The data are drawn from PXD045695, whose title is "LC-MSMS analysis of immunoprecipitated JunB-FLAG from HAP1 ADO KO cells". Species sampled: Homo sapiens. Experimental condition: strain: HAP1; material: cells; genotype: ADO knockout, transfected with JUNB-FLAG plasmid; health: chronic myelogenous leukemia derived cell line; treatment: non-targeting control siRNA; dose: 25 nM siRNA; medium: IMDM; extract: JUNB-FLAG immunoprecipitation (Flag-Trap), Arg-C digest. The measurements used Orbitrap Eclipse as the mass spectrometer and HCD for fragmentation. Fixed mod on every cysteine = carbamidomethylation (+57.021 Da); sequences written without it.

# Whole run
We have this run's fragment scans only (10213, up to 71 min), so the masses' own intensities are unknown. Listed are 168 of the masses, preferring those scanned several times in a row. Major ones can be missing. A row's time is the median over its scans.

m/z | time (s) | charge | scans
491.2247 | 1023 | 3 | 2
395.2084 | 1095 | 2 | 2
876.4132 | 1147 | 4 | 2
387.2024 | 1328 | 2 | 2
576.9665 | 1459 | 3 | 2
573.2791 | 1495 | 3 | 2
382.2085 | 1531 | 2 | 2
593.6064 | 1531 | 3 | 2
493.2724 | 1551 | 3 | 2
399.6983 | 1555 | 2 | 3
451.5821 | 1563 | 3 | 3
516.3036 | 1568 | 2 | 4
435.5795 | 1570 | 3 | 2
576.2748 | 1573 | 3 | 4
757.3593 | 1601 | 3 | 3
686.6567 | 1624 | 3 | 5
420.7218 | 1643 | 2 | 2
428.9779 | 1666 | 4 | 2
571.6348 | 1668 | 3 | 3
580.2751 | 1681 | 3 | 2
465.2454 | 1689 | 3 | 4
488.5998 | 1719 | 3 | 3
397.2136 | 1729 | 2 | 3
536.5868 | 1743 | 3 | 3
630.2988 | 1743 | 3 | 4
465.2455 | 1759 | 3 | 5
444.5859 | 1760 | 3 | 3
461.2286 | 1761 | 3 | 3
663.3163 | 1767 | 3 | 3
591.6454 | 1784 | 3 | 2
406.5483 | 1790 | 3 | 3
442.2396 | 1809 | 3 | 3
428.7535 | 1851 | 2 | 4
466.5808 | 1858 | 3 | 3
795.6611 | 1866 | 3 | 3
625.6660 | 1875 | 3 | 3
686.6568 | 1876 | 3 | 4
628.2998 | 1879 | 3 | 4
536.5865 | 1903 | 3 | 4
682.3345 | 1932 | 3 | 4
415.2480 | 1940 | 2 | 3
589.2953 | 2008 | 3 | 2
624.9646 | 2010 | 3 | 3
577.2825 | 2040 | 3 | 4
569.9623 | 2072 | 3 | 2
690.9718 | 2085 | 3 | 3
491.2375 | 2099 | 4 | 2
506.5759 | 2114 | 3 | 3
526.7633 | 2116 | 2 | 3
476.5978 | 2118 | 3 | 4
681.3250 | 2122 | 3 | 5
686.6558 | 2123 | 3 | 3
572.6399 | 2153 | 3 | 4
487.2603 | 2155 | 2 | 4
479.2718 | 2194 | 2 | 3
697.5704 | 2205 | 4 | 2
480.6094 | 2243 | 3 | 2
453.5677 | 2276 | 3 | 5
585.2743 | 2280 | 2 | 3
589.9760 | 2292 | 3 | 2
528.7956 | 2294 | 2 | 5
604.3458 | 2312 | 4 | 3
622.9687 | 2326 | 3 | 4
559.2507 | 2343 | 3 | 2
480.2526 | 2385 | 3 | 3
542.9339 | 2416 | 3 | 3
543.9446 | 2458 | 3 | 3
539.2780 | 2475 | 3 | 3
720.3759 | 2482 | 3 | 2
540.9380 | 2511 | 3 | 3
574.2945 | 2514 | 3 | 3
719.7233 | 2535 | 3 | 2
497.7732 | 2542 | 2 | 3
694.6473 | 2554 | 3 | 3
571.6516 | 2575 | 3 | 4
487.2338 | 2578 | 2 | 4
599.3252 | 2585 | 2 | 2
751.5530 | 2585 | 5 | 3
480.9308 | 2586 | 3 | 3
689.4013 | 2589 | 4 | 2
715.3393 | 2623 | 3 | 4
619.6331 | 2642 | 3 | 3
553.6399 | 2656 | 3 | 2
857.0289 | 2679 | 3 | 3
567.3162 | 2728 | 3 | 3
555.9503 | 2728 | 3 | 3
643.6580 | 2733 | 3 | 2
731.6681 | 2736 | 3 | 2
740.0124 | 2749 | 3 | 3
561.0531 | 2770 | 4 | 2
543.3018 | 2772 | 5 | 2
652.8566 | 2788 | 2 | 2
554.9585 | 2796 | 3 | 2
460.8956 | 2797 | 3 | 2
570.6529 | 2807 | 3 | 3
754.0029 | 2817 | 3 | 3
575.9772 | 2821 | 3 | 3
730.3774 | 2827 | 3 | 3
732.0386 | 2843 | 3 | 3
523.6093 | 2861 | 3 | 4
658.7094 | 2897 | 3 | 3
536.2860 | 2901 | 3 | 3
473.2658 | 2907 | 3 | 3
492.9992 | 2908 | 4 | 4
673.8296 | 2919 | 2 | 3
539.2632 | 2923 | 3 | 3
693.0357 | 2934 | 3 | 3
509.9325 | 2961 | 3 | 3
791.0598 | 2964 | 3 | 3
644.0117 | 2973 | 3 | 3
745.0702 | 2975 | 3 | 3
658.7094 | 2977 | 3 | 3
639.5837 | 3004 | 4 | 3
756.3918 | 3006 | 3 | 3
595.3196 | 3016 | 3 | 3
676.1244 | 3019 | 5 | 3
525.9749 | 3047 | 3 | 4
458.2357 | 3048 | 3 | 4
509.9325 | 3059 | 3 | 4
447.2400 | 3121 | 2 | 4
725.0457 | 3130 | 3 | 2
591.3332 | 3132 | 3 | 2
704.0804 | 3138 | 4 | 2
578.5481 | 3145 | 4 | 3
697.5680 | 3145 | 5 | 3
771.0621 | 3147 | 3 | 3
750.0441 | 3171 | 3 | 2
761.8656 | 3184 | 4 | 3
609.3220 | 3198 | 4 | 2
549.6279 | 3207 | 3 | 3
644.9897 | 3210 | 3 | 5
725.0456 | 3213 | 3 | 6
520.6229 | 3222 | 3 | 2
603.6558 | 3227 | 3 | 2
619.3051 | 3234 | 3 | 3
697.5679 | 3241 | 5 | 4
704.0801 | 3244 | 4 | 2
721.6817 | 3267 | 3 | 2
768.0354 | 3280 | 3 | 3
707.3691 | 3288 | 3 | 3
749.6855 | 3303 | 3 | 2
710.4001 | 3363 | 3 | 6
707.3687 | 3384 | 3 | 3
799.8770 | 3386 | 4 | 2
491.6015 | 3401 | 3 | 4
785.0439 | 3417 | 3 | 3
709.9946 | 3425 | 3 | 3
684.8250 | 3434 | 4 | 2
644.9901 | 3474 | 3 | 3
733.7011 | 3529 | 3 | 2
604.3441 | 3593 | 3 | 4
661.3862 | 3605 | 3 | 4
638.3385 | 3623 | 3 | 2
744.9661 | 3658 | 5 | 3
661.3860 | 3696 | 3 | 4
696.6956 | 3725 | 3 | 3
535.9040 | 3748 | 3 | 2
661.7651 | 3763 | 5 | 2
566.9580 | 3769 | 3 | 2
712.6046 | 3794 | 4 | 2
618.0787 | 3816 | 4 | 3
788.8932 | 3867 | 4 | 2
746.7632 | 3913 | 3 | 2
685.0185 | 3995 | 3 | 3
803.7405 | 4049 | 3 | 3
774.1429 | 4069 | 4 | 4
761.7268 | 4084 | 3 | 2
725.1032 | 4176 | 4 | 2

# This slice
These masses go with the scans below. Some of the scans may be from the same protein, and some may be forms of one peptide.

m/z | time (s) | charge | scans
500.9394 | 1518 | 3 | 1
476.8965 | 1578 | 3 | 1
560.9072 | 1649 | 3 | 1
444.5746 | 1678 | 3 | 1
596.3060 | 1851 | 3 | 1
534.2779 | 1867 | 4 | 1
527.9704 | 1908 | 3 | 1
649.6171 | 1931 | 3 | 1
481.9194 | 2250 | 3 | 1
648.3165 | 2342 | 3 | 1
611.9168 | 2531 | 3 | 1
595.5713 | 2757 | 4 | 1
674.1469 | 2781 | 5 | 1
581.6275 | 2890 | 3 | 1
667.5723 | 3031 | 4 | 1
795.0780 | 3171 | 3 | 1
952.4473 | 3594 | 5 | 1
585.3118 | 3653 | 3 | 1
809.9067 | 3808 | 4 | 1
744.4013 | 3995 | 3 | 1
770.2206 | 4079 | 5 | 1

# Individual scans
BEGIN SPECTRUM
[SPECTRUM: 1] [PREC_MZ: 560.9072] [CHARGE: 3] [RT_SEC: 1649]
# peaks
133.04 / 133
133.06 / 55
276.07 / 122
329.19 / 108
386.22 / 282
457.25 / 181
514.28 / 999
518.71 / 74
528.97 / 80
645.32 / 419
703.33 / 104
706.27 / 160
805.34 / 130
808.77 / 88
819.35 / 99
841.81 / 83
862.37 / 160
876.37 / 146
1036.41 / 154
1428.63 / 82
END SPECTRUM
What each peak is:
  133.04 C(cam) immonium
  276.07 b2
  329.19 y3
  386.22 y4
  457.25 y5
  514.28 y6
  518.71 b9 2+
  645.32 y7
  703.33 y14 2+
  706.27 b6
  805.34 y8
  819.35 b7
  862.37 y9
  876.37 b8
  1036.41 b9
ID: DCAKACLGCMGAGPGR (prob. 99%)
Protein: Protein disulfide isomerase CRELD1 (CRELD1, Q96HD1)

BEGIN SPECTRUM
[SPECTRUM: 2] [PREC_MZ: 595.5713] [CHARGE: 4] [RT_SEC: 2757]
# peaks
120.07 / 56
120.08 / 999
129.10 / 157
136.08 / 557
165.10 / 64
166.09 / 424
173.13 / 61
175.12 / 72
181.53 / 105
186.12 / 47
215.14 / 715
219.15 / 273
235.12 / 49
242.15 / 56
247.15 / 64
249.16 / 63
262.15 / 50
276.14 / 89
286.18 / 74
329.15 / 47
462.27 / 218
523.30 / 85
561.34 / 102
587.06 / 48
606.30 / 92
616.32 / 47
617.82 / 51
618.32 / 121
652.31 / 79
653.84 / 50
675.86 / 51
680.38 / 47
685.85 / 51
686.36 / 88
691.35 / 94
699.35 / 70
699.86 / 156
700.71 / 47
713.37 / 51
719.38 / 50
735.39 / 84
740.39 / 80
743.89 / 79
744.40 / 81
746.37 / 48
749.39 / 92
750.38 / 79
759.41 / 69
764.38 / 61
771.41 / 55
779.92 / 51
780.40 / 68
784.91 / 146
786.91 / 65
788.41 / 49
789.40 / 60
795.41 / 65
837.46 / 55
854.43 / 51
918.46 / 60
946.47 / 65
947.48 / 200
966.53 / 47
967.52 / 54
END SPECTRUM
What each peak is:
  175.12 y1
  242.15 b2
  462.27 y4
  561.34 y5
  699.35 y12 2+
  713.37 y18 3+
  786.91 b13-NH3 2+
  795.41 b13 2+
ID: QIKILEQENEHLNQTVSSLR (prob. 90%)
Protein: Girdin (CCDC88A, Q3V6T2)

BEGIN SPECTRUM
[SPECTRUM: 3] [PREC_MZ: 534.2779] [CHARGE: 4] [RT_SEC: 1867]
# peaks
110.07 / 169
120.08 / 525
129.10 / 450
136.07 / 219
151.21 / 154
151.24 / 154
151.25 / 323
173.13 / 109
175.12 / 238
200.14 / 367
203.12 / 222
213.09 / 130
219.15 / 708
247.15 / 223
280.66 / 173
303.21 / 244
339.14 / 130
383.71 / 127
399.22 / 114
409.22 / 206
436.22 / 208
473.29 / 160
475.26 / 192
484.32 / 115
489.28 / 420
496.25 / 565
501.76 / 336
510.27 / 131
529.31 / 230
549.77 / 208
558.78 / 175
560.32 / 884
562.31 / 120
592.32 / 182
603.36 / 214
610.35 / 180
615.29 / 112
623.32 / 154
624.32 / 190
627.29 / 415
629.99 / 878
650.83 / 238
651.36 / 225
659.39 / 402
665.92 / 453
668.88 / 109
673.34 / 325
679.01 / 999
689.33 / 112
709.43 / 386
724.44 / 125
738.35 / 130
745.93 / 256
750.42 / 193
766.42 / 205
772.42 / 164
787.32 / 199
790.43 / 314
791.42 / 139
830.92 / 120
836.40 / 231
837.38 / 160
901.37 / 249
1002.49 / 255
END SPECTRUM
What each peak is:
  120.08 F immonium
  175.12 y1
  213.09 PD internal
  219.15 a2
  247.15 b2
  280.66 y5 2+
  303.21 y2
  489.28 y4
  501.76 y9 2+
  549.77 y10-H2O 2+
  558.78 y10 2+
  560.32 y5
  629.99 y16 3+
  659.39 y6
  679.01 y17 3+
  738.35 b12 2+
  772.42 y7-H2O
  790.43 y7
  830.92 y14 2+
ID: VFNIMREKNPDMVAGEKR (prob. 99%)
Protein: Eukaryotic translation initiation factor 2 subunit 2 (EIF2S2, P20042)

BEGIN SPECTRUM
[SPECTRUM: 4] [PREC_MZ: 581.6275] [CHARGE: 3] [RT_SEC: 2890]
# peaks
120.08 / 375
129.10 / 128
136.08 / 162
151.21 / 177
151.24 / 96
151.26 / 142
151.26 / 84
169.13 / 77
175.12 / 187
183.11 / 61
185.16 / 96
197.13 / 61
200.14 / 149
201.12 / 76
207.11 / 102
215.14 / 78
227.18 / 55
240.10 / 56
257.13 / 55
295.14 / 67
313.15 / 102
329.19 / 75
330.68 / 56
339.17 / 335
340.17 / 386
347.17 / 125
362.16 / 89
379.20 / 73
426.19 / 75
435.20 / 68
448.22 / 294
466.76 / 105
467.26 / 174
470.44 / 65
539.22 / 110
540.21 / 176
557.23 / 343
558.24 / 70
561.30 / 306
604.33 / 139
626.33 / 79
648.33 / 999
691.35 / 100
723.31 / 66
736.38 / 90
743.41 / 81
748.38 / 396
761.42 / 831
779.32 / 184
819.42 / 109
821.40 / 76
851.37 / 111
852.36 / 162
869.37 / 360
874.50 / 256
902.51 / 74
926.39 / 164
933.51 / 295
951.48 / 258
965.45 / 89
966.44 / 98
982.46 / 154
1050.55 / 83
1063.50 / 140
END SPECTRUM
What each peak is:
  175.12 y1
  183.11 LS-H2O internal
  197.13 LT-H2O internal
  201.12 LS internal
  215.14 LT internal
  227.18 IL internal
  240.10 b2-NH3
  257.13 b2
  295.14 PSQ-H2O internal
  313.15 PSQ internal
  347.17 y3
  448.22 y4
  539.22 b5-H2O
  540.21 b5-NH3
  557.23 b5
  561.30 y5
  648.33 y6
  723.31 b7-H2O
  743.41 y7-H2O
  761.42 y7
  851.37 b8-H2O
  852.36 b8-NH3
  869.37 b8
  874.50 y8
  965.45 b9-NH3
  966.44 b9-NH3 isotope
  982.46 b9
ID: QQGNEPSQILSLTGDR (prob. 99%)
Protein: Nucleoporin Nup43 (NUP43, Q8NFH3)

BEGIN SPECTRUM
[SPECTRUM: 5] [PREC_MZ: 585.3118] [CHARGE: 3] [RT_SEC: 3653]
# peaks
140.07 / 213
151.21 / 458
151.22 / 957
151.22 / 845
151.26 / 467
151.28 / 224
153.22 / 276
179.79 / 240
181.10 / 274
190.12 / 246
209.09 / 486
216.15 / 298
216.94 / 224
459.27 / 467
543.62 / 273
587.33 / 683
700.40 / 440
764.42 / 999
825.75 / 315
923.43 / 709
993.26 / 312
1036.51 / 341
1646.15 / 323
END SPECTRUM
What each peak is:
  209.09 b2-H2O
  459.27 y4
  587.33 y5
  700.40 y6
  764.42 y13 2+
  923.43 b8-H2O
  1036.51 b9-H2O
ID: EPSDNLREILQNVAR (prob. 90%)
Protein: Rapamycin-insensitive companion of mTOR (RICTOR, Q6R327)

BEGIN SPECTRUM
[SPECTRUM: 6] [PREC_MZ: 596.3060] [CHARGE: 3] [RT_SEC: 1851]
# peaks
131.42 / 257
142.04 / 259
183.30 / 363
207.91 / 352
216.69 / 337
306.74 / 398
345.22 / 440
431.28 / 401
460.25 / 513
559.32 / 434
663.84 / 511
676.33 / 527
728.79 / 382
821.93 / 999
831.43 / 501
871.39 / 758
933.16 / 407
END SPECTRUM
What each peak is:
  345.22 y3
  460.25 y4
  559.32 y5
  821.93 y15 2+
  831.43 y8
ID: GSSTERPQLGSQVDLGR (prob. 90%)
Protein: BCL-6 corepressor-like protein 1 (BCORL1, Q5H9F3)

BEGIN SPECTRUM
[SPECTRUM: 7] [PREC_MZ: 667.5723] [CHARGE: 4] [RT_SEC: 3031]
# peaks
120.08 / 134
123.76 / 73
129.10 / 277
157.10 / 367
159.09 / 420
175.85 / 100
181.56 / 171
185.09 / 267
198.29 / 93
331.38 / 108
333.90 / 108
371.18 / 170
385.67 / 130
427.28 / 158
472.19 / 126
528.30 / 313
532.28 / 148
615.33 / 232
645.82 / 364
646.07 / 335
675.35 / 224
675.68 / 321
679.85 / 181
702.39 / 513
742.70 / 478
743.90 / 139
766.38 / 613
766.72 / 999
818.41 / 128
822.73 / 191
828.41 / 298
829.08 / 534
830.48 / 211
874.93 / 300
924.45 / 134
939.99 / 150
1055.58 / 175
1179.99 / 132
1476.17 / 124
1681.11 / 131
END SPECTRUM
What each peak is:
  120.08 F immonium
  157.10 a2
  159.09 W immonium
  185.09 b2
  371.18 b3
  528.30 y9 2+
  532.28 y4
  615.33 y11 2+
  645.82 y22 4+
  646.07 y22 4+ isotope
  675.35 y17 3+
  675.68 y17 3+ isotope
  679.85 y12 2+
  702.39 y6
  742.70 y19 3+
  766.38 y20 3+
  766.72 y20 3+ isotope
  828.41 y21 3+
  830.48 y7
  874.93 y15 2+
  1055.58 y9
ID: SPWASDFKDFQESSPQKGLEVER (prob. 99%)
Protein: Microtubule-associated protein 1A (MAP1A, P78559)

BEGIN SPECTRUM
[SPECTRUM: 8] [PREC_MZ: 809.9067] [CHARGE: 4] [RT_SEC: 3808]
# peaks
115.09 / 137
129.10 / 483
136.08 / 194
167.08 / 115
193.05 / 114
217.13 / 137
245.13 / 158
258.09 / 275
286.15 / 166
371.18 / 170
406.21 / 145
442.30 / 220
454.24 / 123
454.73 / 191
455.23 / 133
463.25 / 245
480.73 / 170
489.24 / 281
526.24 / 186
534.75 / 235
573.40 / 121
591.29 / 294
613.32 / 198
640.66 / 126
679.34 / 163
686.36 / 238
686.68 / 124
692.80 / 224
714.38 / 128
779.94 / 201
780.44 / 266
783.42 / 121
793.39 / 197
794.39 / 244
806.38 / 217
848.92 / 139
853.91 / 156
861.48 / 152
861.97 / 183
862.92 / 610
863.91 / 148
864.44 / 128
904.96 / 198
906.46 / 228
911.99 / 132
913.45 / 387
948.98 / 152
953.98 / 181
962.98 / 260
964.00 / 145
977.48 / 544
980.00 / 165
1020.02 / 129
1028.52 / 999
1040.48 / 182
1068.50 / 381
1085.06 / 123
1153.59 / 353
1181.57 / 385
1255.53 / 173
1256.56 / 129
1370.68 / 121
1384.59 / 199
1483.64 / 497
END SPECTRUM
What each peak is:
  136.08 Y immonium
  286.15 b2
  371.18 PCI internal
  406.21 b8 2+
  442.30 VKIT internal
  454.73 b9 2+
  526.24 b10-NH3 2+
  534.75 b10 2+
  573.40 y5
  591.29 b11 2+
  679.34 b7-H2O
  793.39 b8-H2O
  794.39 b8-NH3
  906.46 y15 2+
  980.00 y16 2+
  1020.02 y17-NH3 2+
  1028.52 y17 2+
  1068.50 b10
  1085.06 y18 2+
  1181.57 b11
ID: ERPGLGSNPCIPFFYRADENDEVKITVI (prob. 90%)
Protein: Golgin subfamily A member 2 (GOLGA2, Q08379)

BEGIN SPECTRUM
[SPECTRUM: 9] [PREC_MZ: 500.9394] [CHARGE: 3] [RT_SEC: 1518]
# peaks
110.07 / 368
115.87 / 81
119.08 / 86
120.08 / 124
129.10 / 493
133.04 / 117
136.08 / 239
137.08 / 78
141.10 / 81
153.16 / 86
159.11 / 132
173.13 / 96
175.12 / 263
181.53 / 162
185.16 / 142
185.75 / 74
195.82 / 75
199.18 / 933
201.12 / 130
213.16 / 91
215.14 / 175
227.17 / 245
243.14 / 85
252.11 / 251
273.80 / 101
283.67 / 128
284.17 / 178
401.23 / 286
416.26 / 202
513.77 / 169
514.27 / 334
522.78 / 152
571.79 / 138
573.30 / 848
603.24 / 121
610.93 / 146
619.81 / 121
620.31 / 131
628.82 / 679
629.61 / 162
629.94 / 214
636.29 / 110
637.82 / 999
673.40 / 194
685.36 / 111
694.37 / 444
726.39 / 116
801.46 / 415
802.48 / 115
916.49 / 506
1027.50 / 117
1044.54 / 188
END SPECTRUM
What each peak is:
  175.12 y1
  199.18 a2
  215.14 LE-CO internal
  227.17 b2
  243.14 LE internal
  401.23 y7 2+
  416.26 y3
  513.77 y9-H2O 2+
  514.27 y9-NH3 2+
  522.78 y9 2+
  573.30 y10 2+
  628.82 y11-H2O 2+
  637.82 y11 2+
  673.40 y5
  685.36 y12-H2O 2+
  694.37 y12 2+
  801.46 y7
  916.49 y8
  1044.54 y9
ID: LLETQDGAEKQLR (prob. 99%)
Protein: Kinetochore protein Spc24 (SPC24, Q8NBT2)

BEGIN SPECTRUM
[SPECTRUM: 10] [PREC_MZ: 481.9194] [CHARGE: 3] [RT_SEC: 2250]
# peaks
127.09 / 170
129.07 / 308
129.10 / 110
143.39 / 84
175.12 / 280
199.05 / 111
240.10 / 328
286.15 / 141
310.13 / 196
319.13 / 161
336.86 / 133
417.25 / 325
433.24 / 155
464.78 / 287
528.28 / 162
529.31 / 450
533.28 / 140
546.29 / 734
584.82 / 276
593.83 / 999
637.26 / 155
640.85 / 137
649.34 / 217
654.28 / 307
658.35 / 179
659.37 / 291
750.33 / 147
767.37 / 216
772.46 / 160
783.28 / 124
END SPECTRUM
What each peak is:
  175.12 y1
  240.10 b2-H2O
  286.15 y2-H2O
  417.25 y3
  464.78 y7 2+
  528.28 y4-H2O
  529.31 y8 2+
  546.29 y4
  584.82 y9-H2O 2+
  593.83 y9 2+
  649.34 y10-NH3 2+
  654.28 b5-H2O
  659.37 y5
  767.37 b6-H2O
  772.46 y6
ID: EQEERLLELER (prob. 99%)
Protein: Golgin subfamily A member 2 (GOLGA2, Q08379)

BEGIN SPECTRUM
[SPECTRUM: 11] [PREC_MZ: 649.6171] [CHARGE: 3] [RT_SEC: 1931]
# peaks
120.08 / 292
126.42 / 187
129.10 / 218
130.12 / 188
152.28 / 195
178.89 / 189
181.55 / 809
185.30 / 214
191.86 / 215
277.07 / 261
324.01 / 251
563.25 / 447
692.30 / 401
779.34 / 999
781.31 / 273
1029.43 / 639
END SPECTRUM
What each peak is:
  120.08 b2-H2O 2+
  563.25 y4
  692.30 y5
  779.34 y6
  1029.43 y8
ID: QKACEPGFSYSEEVCR (prob. 90%)
Protein: Vascular endothelial growth factor C (VEGFC, P49767)

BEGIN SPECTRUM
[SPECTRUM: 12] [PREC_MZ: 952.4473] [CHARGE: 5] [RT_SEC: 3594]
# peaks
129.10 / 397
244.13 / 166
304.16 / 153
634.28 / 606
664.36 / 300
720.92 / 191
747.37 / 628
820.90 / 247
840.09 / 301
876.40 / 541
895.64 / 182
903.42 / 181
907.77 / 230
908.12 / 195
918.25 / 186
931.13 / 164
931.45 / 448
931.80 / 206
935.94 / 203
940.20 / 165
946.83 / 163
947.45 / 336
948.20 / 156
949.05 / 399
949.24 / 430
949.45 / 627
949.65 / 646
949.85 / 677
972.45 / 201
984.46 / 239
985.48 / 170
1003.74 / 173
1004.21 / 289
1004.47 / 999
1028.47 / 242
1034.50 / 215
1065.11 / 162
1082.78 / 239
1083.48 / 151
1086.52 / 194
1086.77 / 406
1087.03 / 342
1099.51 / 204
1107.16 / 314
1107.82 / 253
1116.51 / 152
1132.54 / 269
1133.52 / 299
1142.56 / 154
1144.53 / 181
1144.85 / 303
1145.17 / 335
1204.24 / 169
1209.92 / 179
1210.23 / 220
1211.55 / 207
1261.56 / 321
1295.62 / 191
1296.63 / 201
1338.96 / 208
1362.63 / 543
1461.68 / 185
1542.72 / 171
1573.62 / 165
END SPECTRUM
What each peak is: no ion series assigned
ID: none found

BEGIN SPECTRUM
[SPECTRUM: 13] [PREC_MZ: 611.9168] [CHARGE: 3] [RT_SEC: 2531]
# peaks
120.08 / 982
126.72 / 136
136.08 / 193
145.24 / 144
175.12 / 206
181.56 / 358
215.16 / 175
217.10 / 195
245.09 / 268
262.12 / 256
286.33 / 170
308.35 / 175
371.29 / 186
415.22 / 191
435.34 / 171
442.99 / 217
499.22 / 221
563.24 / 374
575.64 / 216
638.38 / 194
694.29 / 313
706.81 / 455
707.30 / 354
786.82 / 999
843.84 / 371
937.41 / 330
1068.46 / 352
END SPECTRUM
What each peak is:
  120.08 F immonium
  175.12 y1
  245.09 b2-NH3
  262.12 b2
  563.24 y5
  694.29 y6
  706.81 y12 2+
  786.82 y13 2+
  843.84 y14 2+
  937.41 y8
  1068.46 y9
ID: FNCGTWMDKMGESDR (prob. 99%)
Protein: Glycogen debranching enzyme (AGL, P35573)

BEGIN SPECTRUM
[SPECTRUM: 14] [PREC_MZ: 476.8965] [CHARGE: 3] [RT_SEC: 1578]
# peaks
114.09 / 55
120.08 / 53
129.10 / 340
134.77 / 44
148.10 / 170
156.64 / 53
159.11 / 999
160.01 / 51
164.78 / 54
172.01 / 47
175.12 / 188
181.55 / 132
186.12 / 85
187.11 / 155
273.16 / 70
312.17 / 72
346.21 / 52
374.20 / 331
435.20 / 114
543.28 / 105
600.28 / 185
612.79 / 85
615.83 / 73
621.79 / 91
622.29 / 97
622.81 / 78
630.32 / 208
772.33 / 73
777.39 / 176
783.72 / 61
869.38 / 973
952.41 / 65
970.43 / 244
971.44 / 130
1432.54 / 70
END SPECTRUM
What each peak is:
  120.08 F immonium
  159.11 a2
  175.12 y1
  186.12 GK internal
  187.11 b2
  273.16 SGK internal
  374.20 SGKT internal
  435.20 y7 2+
  543.28 b6-NH3
  600.28 y4
  612.79 y11-H2O 2+
  621.79 y11 2+
  622.29 y11 2+ isotope
  772.33 y6
  869.38 y7
  952.41 y8-H2O
  970.43 y8
ID: SVSGKTPGDFYDR (prob. 99%)
Protein: Girdin (CCDC88A, Q3V6T2)

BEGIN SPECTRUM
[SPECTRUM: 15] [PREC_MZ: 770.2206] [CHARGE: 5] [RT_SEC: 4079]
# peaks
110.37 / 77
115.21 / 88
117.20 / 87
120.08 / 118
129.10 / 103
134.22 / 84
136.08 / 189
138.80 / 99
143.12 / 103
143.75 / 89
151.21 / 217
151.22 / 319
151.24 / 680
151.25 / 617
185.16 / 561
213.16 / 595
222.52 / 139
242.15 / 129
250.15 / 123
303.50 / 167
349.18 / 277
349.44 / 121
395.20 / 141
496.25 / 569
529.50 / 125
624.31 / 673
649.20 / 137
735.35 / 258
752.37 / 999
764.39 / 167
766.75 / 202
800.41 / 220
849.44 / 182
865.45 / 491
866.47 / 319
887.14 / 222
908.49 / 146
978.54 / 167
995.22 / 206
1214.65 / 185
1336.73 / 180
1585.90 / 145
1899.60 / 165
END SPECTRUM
What each peak is:
  120.08 F immonium
  185.16 a2
  213.16 b2
  242.15 QL internal
  349.18 y3
  496.25 y4
  624.31 y5
  735.35 y6-NH3
  752.37 y6
  865.45 y7
  978.54 y8
ID: VLVTEKAGMQLNLEELQKKLEMTELLLQQFSSR (prob. 60%) or none of these (prob. 40%)
Protein: Golgin subfamily A member 2 (GOLGA2, Q08379), if the peptide is right

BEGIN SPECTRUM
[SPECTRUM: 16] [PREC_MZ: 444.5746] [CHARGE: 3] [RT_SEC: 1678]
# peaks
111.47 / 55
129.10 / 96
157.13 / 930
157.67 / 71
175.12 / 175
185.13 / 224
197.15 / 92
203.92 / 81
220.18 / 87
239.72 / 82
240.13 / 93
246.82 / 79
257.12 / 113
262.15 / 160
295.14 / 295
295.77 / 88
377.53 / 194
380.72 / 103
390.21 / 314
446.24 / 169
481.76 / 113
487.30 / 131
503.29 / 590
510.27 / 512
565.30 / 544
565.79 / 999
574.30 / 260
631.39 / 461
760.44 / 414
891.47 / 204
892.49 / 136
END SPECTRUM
What each peak is:
  157.13 a2
  175.12 y1
  185.13 b2
  257.12 QGA internal
  262.15 y2
  380.72 y6 2+
  390.21 y3
  446.24 y7 2+
  481.76 y8 2+
  503.29 y4
  510.27 y9 2+
  565.30 y10-H2O 2+
  565.79 y10-NH3 2+
  574.30 y10 2+
  631.39 y5
  760.44 y6
  891.47 y7
ID: ALQGAMEKLQSR (prob. 99%)
Protein: Golgin subfamily A member 2 (GOLGA2, Q08379)

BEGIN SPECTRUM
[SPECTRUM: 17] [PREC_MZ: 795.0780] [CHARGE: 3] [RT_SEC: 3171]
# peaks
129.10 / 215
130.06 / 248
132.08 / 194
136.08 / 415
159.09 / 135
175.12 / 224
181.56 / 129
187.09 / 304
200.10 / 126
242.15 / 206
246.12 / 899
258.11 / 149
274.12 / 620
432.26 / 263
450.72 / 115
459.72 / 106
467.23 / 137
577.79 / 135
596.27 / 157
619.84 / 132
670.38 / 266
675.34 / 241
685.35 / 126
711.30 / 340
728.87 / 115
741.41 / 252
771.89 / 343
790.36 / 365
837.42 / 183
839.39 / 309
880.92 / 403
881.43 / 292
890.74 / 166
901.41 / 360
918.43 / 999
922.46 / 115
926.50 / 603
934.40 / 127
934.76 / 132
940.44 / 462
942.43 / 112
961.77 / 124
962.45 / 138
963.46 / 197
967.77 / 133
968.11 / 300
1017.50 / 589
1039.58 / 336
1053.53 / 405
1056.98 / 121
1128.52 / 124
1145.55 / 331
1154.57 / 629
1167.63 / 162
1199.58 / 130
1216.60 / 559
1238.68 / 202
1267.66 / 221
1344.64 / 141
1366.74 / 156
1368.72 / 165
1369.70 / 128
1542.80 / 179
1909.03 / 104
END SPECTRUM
What each peak is:
  175.12 y1
  242.15 GLA internal
  432.26 y4
  450.72 y8-H2O 2+
  459.72 y8 2+
  619.84 b12 2+
  670.38 b6
  675.34 y6
  741.41 b7
  790.36 y7
  901.41 y8-NH3
  918.43 y8
  926.50 b9
  1017.50 y9
  1039.58 b10
  1145.55 y10
  1167.63 b11
  1199.58 y11-NH3
  1216.60 y11
  1238.68 b12
  1344.64 y12
  1366.74 b13
ID: KELEGLAGQLQAQVQDNEGLSR (prob. 99%)
Protein: Golgin subfamily A member 2 (GOLGA2, Q08379)

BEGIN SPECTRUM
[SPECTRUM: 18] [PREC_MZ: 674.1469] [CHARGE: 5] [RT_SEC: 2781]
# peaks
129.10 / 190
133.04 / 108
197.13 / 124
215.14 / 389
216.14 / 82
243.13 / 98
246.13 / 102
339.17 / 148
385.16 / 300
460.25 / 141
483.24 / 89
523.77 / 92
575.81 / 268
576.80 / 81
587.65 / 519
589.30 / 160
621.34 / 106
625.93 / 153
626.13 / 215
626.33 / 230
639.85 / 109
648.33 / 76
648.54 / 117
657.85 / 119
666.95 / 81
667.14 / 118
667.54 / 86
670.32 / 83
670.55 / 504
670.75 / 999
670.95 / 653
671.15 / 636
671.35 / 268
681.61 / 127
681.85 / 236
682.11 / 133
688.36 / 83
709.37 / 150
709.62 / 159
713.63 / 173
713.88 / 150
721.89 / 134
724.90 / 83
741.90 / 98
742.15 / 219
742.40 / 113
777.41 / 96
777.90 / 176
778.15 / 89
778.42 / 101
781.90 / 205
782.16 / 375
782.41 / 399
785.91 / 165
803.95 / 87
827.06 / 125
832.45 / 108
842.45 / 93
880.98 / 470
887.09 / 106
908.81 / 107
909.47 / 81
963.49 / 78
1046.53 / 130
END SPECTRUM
What each peak is:
  133.04 C(cam) immonium
  215.14 a2
  243.13 b2
  385.16 b3-H2O
  575.81 y9 2+
  587.65 y16 3+
  621.34 y17 3+
  639.85 y10 2+
  670.55 parent-H2O 5+
  670.75 parent-NH3 5+
  670.95 parent-NH3 5+ isotope
  671.15 parent-NH3 5+ 2nd isotope
  671.35 parent-NH3 5+ 3rd isotope
  724.90 y12 2+
  803.95 y14 2+
  832.45 y15 2+
  880.98 y16 2+
ID: EICLQSQSKDKSTTPGGTGIKPFLERFGER (prob. 90%)
Protein: Anillin (ANLN, Q9NQW6)

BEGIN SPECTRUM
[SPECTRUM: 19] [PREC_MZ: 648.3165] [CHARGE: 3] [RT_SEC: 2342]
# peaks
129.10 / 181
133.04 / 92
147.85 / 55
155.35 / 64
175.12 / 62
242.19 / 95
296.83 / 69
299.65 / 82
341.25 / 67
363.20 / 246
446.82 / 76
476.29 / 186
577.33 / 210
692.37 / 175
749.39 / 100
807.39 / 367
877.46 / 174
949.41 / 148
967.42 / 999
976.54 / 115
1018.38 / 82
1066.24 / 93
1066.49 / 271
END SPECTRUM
What each peak is:
  133.04 C(cam) immonium
  175.12 y1
  242.19 b2
  341.25 b3
  363.20 y3
  476.29 y4
  577.33 y5
  692.37 y6
  749.39 b6
  807.39 y7
  877.46 b7
  949.41 y8-H2O
  967.42 y8
  976.54 b8
  1066.49 y9
ID: LKVYMNQVCDDTITSR (prob. 99%)
Protein: Armadillo repeat-containing X-linked protein 3 (ARMCX3, Q9UH62)

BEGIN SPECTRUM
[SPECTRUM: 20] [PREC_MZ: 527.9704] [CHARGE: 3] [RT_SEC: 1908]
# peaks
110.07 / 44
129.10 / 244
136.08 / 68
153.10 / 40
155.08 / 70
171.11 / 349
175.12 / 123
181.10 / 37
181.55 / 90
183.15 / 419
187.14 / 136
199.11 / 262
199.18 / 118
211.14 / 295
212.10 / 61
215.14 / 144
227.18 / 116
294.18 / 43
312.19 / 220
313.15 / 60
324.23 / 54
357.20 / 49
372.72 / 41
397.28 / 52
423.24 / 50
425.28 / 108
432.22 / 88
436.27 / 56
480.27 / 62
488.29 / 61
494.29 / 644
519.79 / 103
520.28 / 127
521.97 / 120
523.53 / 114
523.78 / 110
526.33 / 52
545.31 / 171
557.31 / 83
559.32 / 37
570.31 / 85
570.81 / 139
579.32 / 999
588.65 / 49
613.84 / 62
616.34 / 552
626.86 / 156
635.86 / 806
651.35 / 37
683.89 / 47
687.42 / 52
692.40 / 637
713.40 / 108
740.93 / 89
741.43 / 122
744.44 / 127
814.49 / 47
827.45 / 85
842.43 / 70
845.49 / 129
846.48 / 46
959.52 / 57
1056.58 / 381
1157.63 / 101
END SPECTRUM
What each peak is:
  171.11 a2
  175.12 y1
  181.10 b2-H2O
  183.15 PI-CO internal
  187.14 IT-CO internal
  199.11 b2
  199.18 II-CO internal
  211.14 PI internal
  212.10 PN internal
  215.14 IT internal
  227.18 II internal
  294.18 b3-H2O
  312.19 b3
  313.15 TPN internal
  324.23 PII internal
  372.72 y6 2+
  397.28 a4
  423.24 y7 2+
  425.28 b4
  432.22 y3
  480.27 y8 2+
  494.29 y13 3+
  519.79 y9-H2O 2+
  520.28 y9-NH3 2+
  521.97 parent-H2O 3+
  526.33 b5
  545.31 y4
  570.31 y10-H2O 2+
  570.81 y10-NH3 2+
  579.32 y10 2+
  616.34 y5
  626.86 y11-H2O 2+
  635.86 y11 2+
  683.89 y12-NH3 2+
  692.40 y12 2+
  740.93 y13 2+
  741.43 y13 2+ isotope
  744.44 y6
  845.49 y7
  1056.58 y9
  1157.63 y10
ID: TPIITPNTKAIQER (prob. 99%)
Protein: Anillin (ANLN, Q9NQW6)

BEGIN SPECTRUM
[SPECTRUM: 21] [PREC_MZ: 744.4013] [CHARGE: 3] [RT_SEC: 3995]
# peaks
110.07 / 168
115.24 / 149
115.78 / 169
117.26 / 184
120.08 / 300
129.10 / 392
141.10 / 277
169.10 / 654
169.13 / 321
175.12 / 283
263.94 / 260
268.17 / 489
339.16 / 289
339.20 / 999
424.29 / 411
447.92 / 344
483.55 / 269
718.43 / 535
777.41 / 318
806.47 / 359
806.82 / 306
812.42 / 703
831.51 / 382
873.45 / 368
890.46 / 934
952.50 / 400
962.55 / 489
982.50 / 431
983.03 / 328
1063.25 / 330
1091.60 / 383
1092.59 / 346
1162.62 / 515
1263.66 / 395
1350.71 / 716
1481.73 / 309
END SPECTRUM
What each peak is:
  141.10 a2
  169.10 b2
  175.12 y1
  268.17 b3
  339.20 b4
  718.43 y7
  812.42 y16 2+
  831.51 y8
  890.46 y18 2+
  962.55 y9
  1091.60 y10
  1162.62 y11
  1263.66 y12
  1350.71 y13
  1481.73 y14
ID: APVAIGVAAMSTAEMLTSGLKGR (prob. 99%)
Protein: Eukaryotic translation initiation factor 2D (EIF2D, P41214)

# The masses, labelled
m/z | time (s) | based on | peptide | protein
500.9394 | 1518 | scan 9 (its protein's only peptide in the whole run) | LLETQDGAEKQLR | SPC24 (rests on one peptide)
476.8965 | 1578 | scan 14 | SVSGKTPGDFYDR | CCDC88A
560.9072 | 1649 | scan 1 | DCAKACLGCMGAGPGR | CRELD1
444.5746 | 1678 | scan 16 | ALQGAMEKLQSR | GOLGA2
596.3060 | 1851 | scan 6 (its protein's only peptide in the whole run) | GSSTERPQLGSQVDLGR | BCORL1 (rests on one peptide)
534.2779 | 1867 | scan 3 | VFNIMREKNPDMVAGEKR | EIF2S2
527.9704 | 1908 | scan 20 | TPIITPNTKAIQER | ANLN
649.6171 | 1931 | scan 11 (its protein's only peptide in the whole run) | QKACEPGFSYSEEVCR | VEGFC (rests on one peptide)
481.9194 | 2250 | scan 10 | EQEERLLELER | GOLGA2
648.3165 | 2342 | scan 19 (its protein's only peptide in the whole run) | LKVYMNQVCDDTITSR | ARMCX3 (rests on one peptide)
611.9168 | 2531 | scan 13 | FNCGTWMDKMGESDR | AGL
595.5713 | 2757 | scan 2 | QIKILEQENEHLNQTVSSLR | CCDC88A
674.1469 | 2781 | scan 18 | EICLQSQSKDKSTTPGGTGIKPFLERFGER | ANLN
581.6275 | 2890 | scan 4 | QQGNEPSQILSLTGDR | NUP43
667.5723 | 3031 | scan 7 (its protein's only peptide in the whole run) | SPWASDFKDFQESSPQKGLEVER | MAP1A (rests on one peptide)
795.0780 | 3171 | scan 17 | KELEGLAGQLQAQVQDNEGLSR | GOLGA2
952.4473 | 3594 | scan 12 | no label | -
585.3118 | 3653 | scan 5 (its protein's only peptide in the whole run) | EPSDNLREILQNVAR | RICTOR (rests on one peptide)
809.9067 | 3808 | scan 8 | ERPGLGSNPCIPFFYRADENDEVKITVI | GOLGA2
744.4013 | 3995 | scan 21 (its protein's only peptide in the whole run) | APVAIGVAAMSTAEMLTSGLKGR | EIF2D (rests on one peptide)
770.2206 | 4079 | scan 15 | VLVTEKAGMQLNLEELQKKLEMTELLLQQFSSR (uncertain) | GOLGA2, if the peptide is right

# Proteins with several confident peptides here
- Scans 2 and 14: 2 peptides of Girdin (CCDC88A, Q3V6T2). These scans cover residues 552-571 and 1734-1746 of its 1871 residues.
- Scans 8, 10, 16 and 17: 4 peptides of Golgin subfamily A member 2 (GOLGA2, Q08379). These scans cover residues 474-495, 499-509, 800-811 and 975-1002 of its 1002 residues. Scan 15 may belong here too.
- Scans 18 and 20: 2 peptides of Anillin (ANLN, Q9NQW6). These scans cover residues 351-380 and 397-410 of its 1124 residues.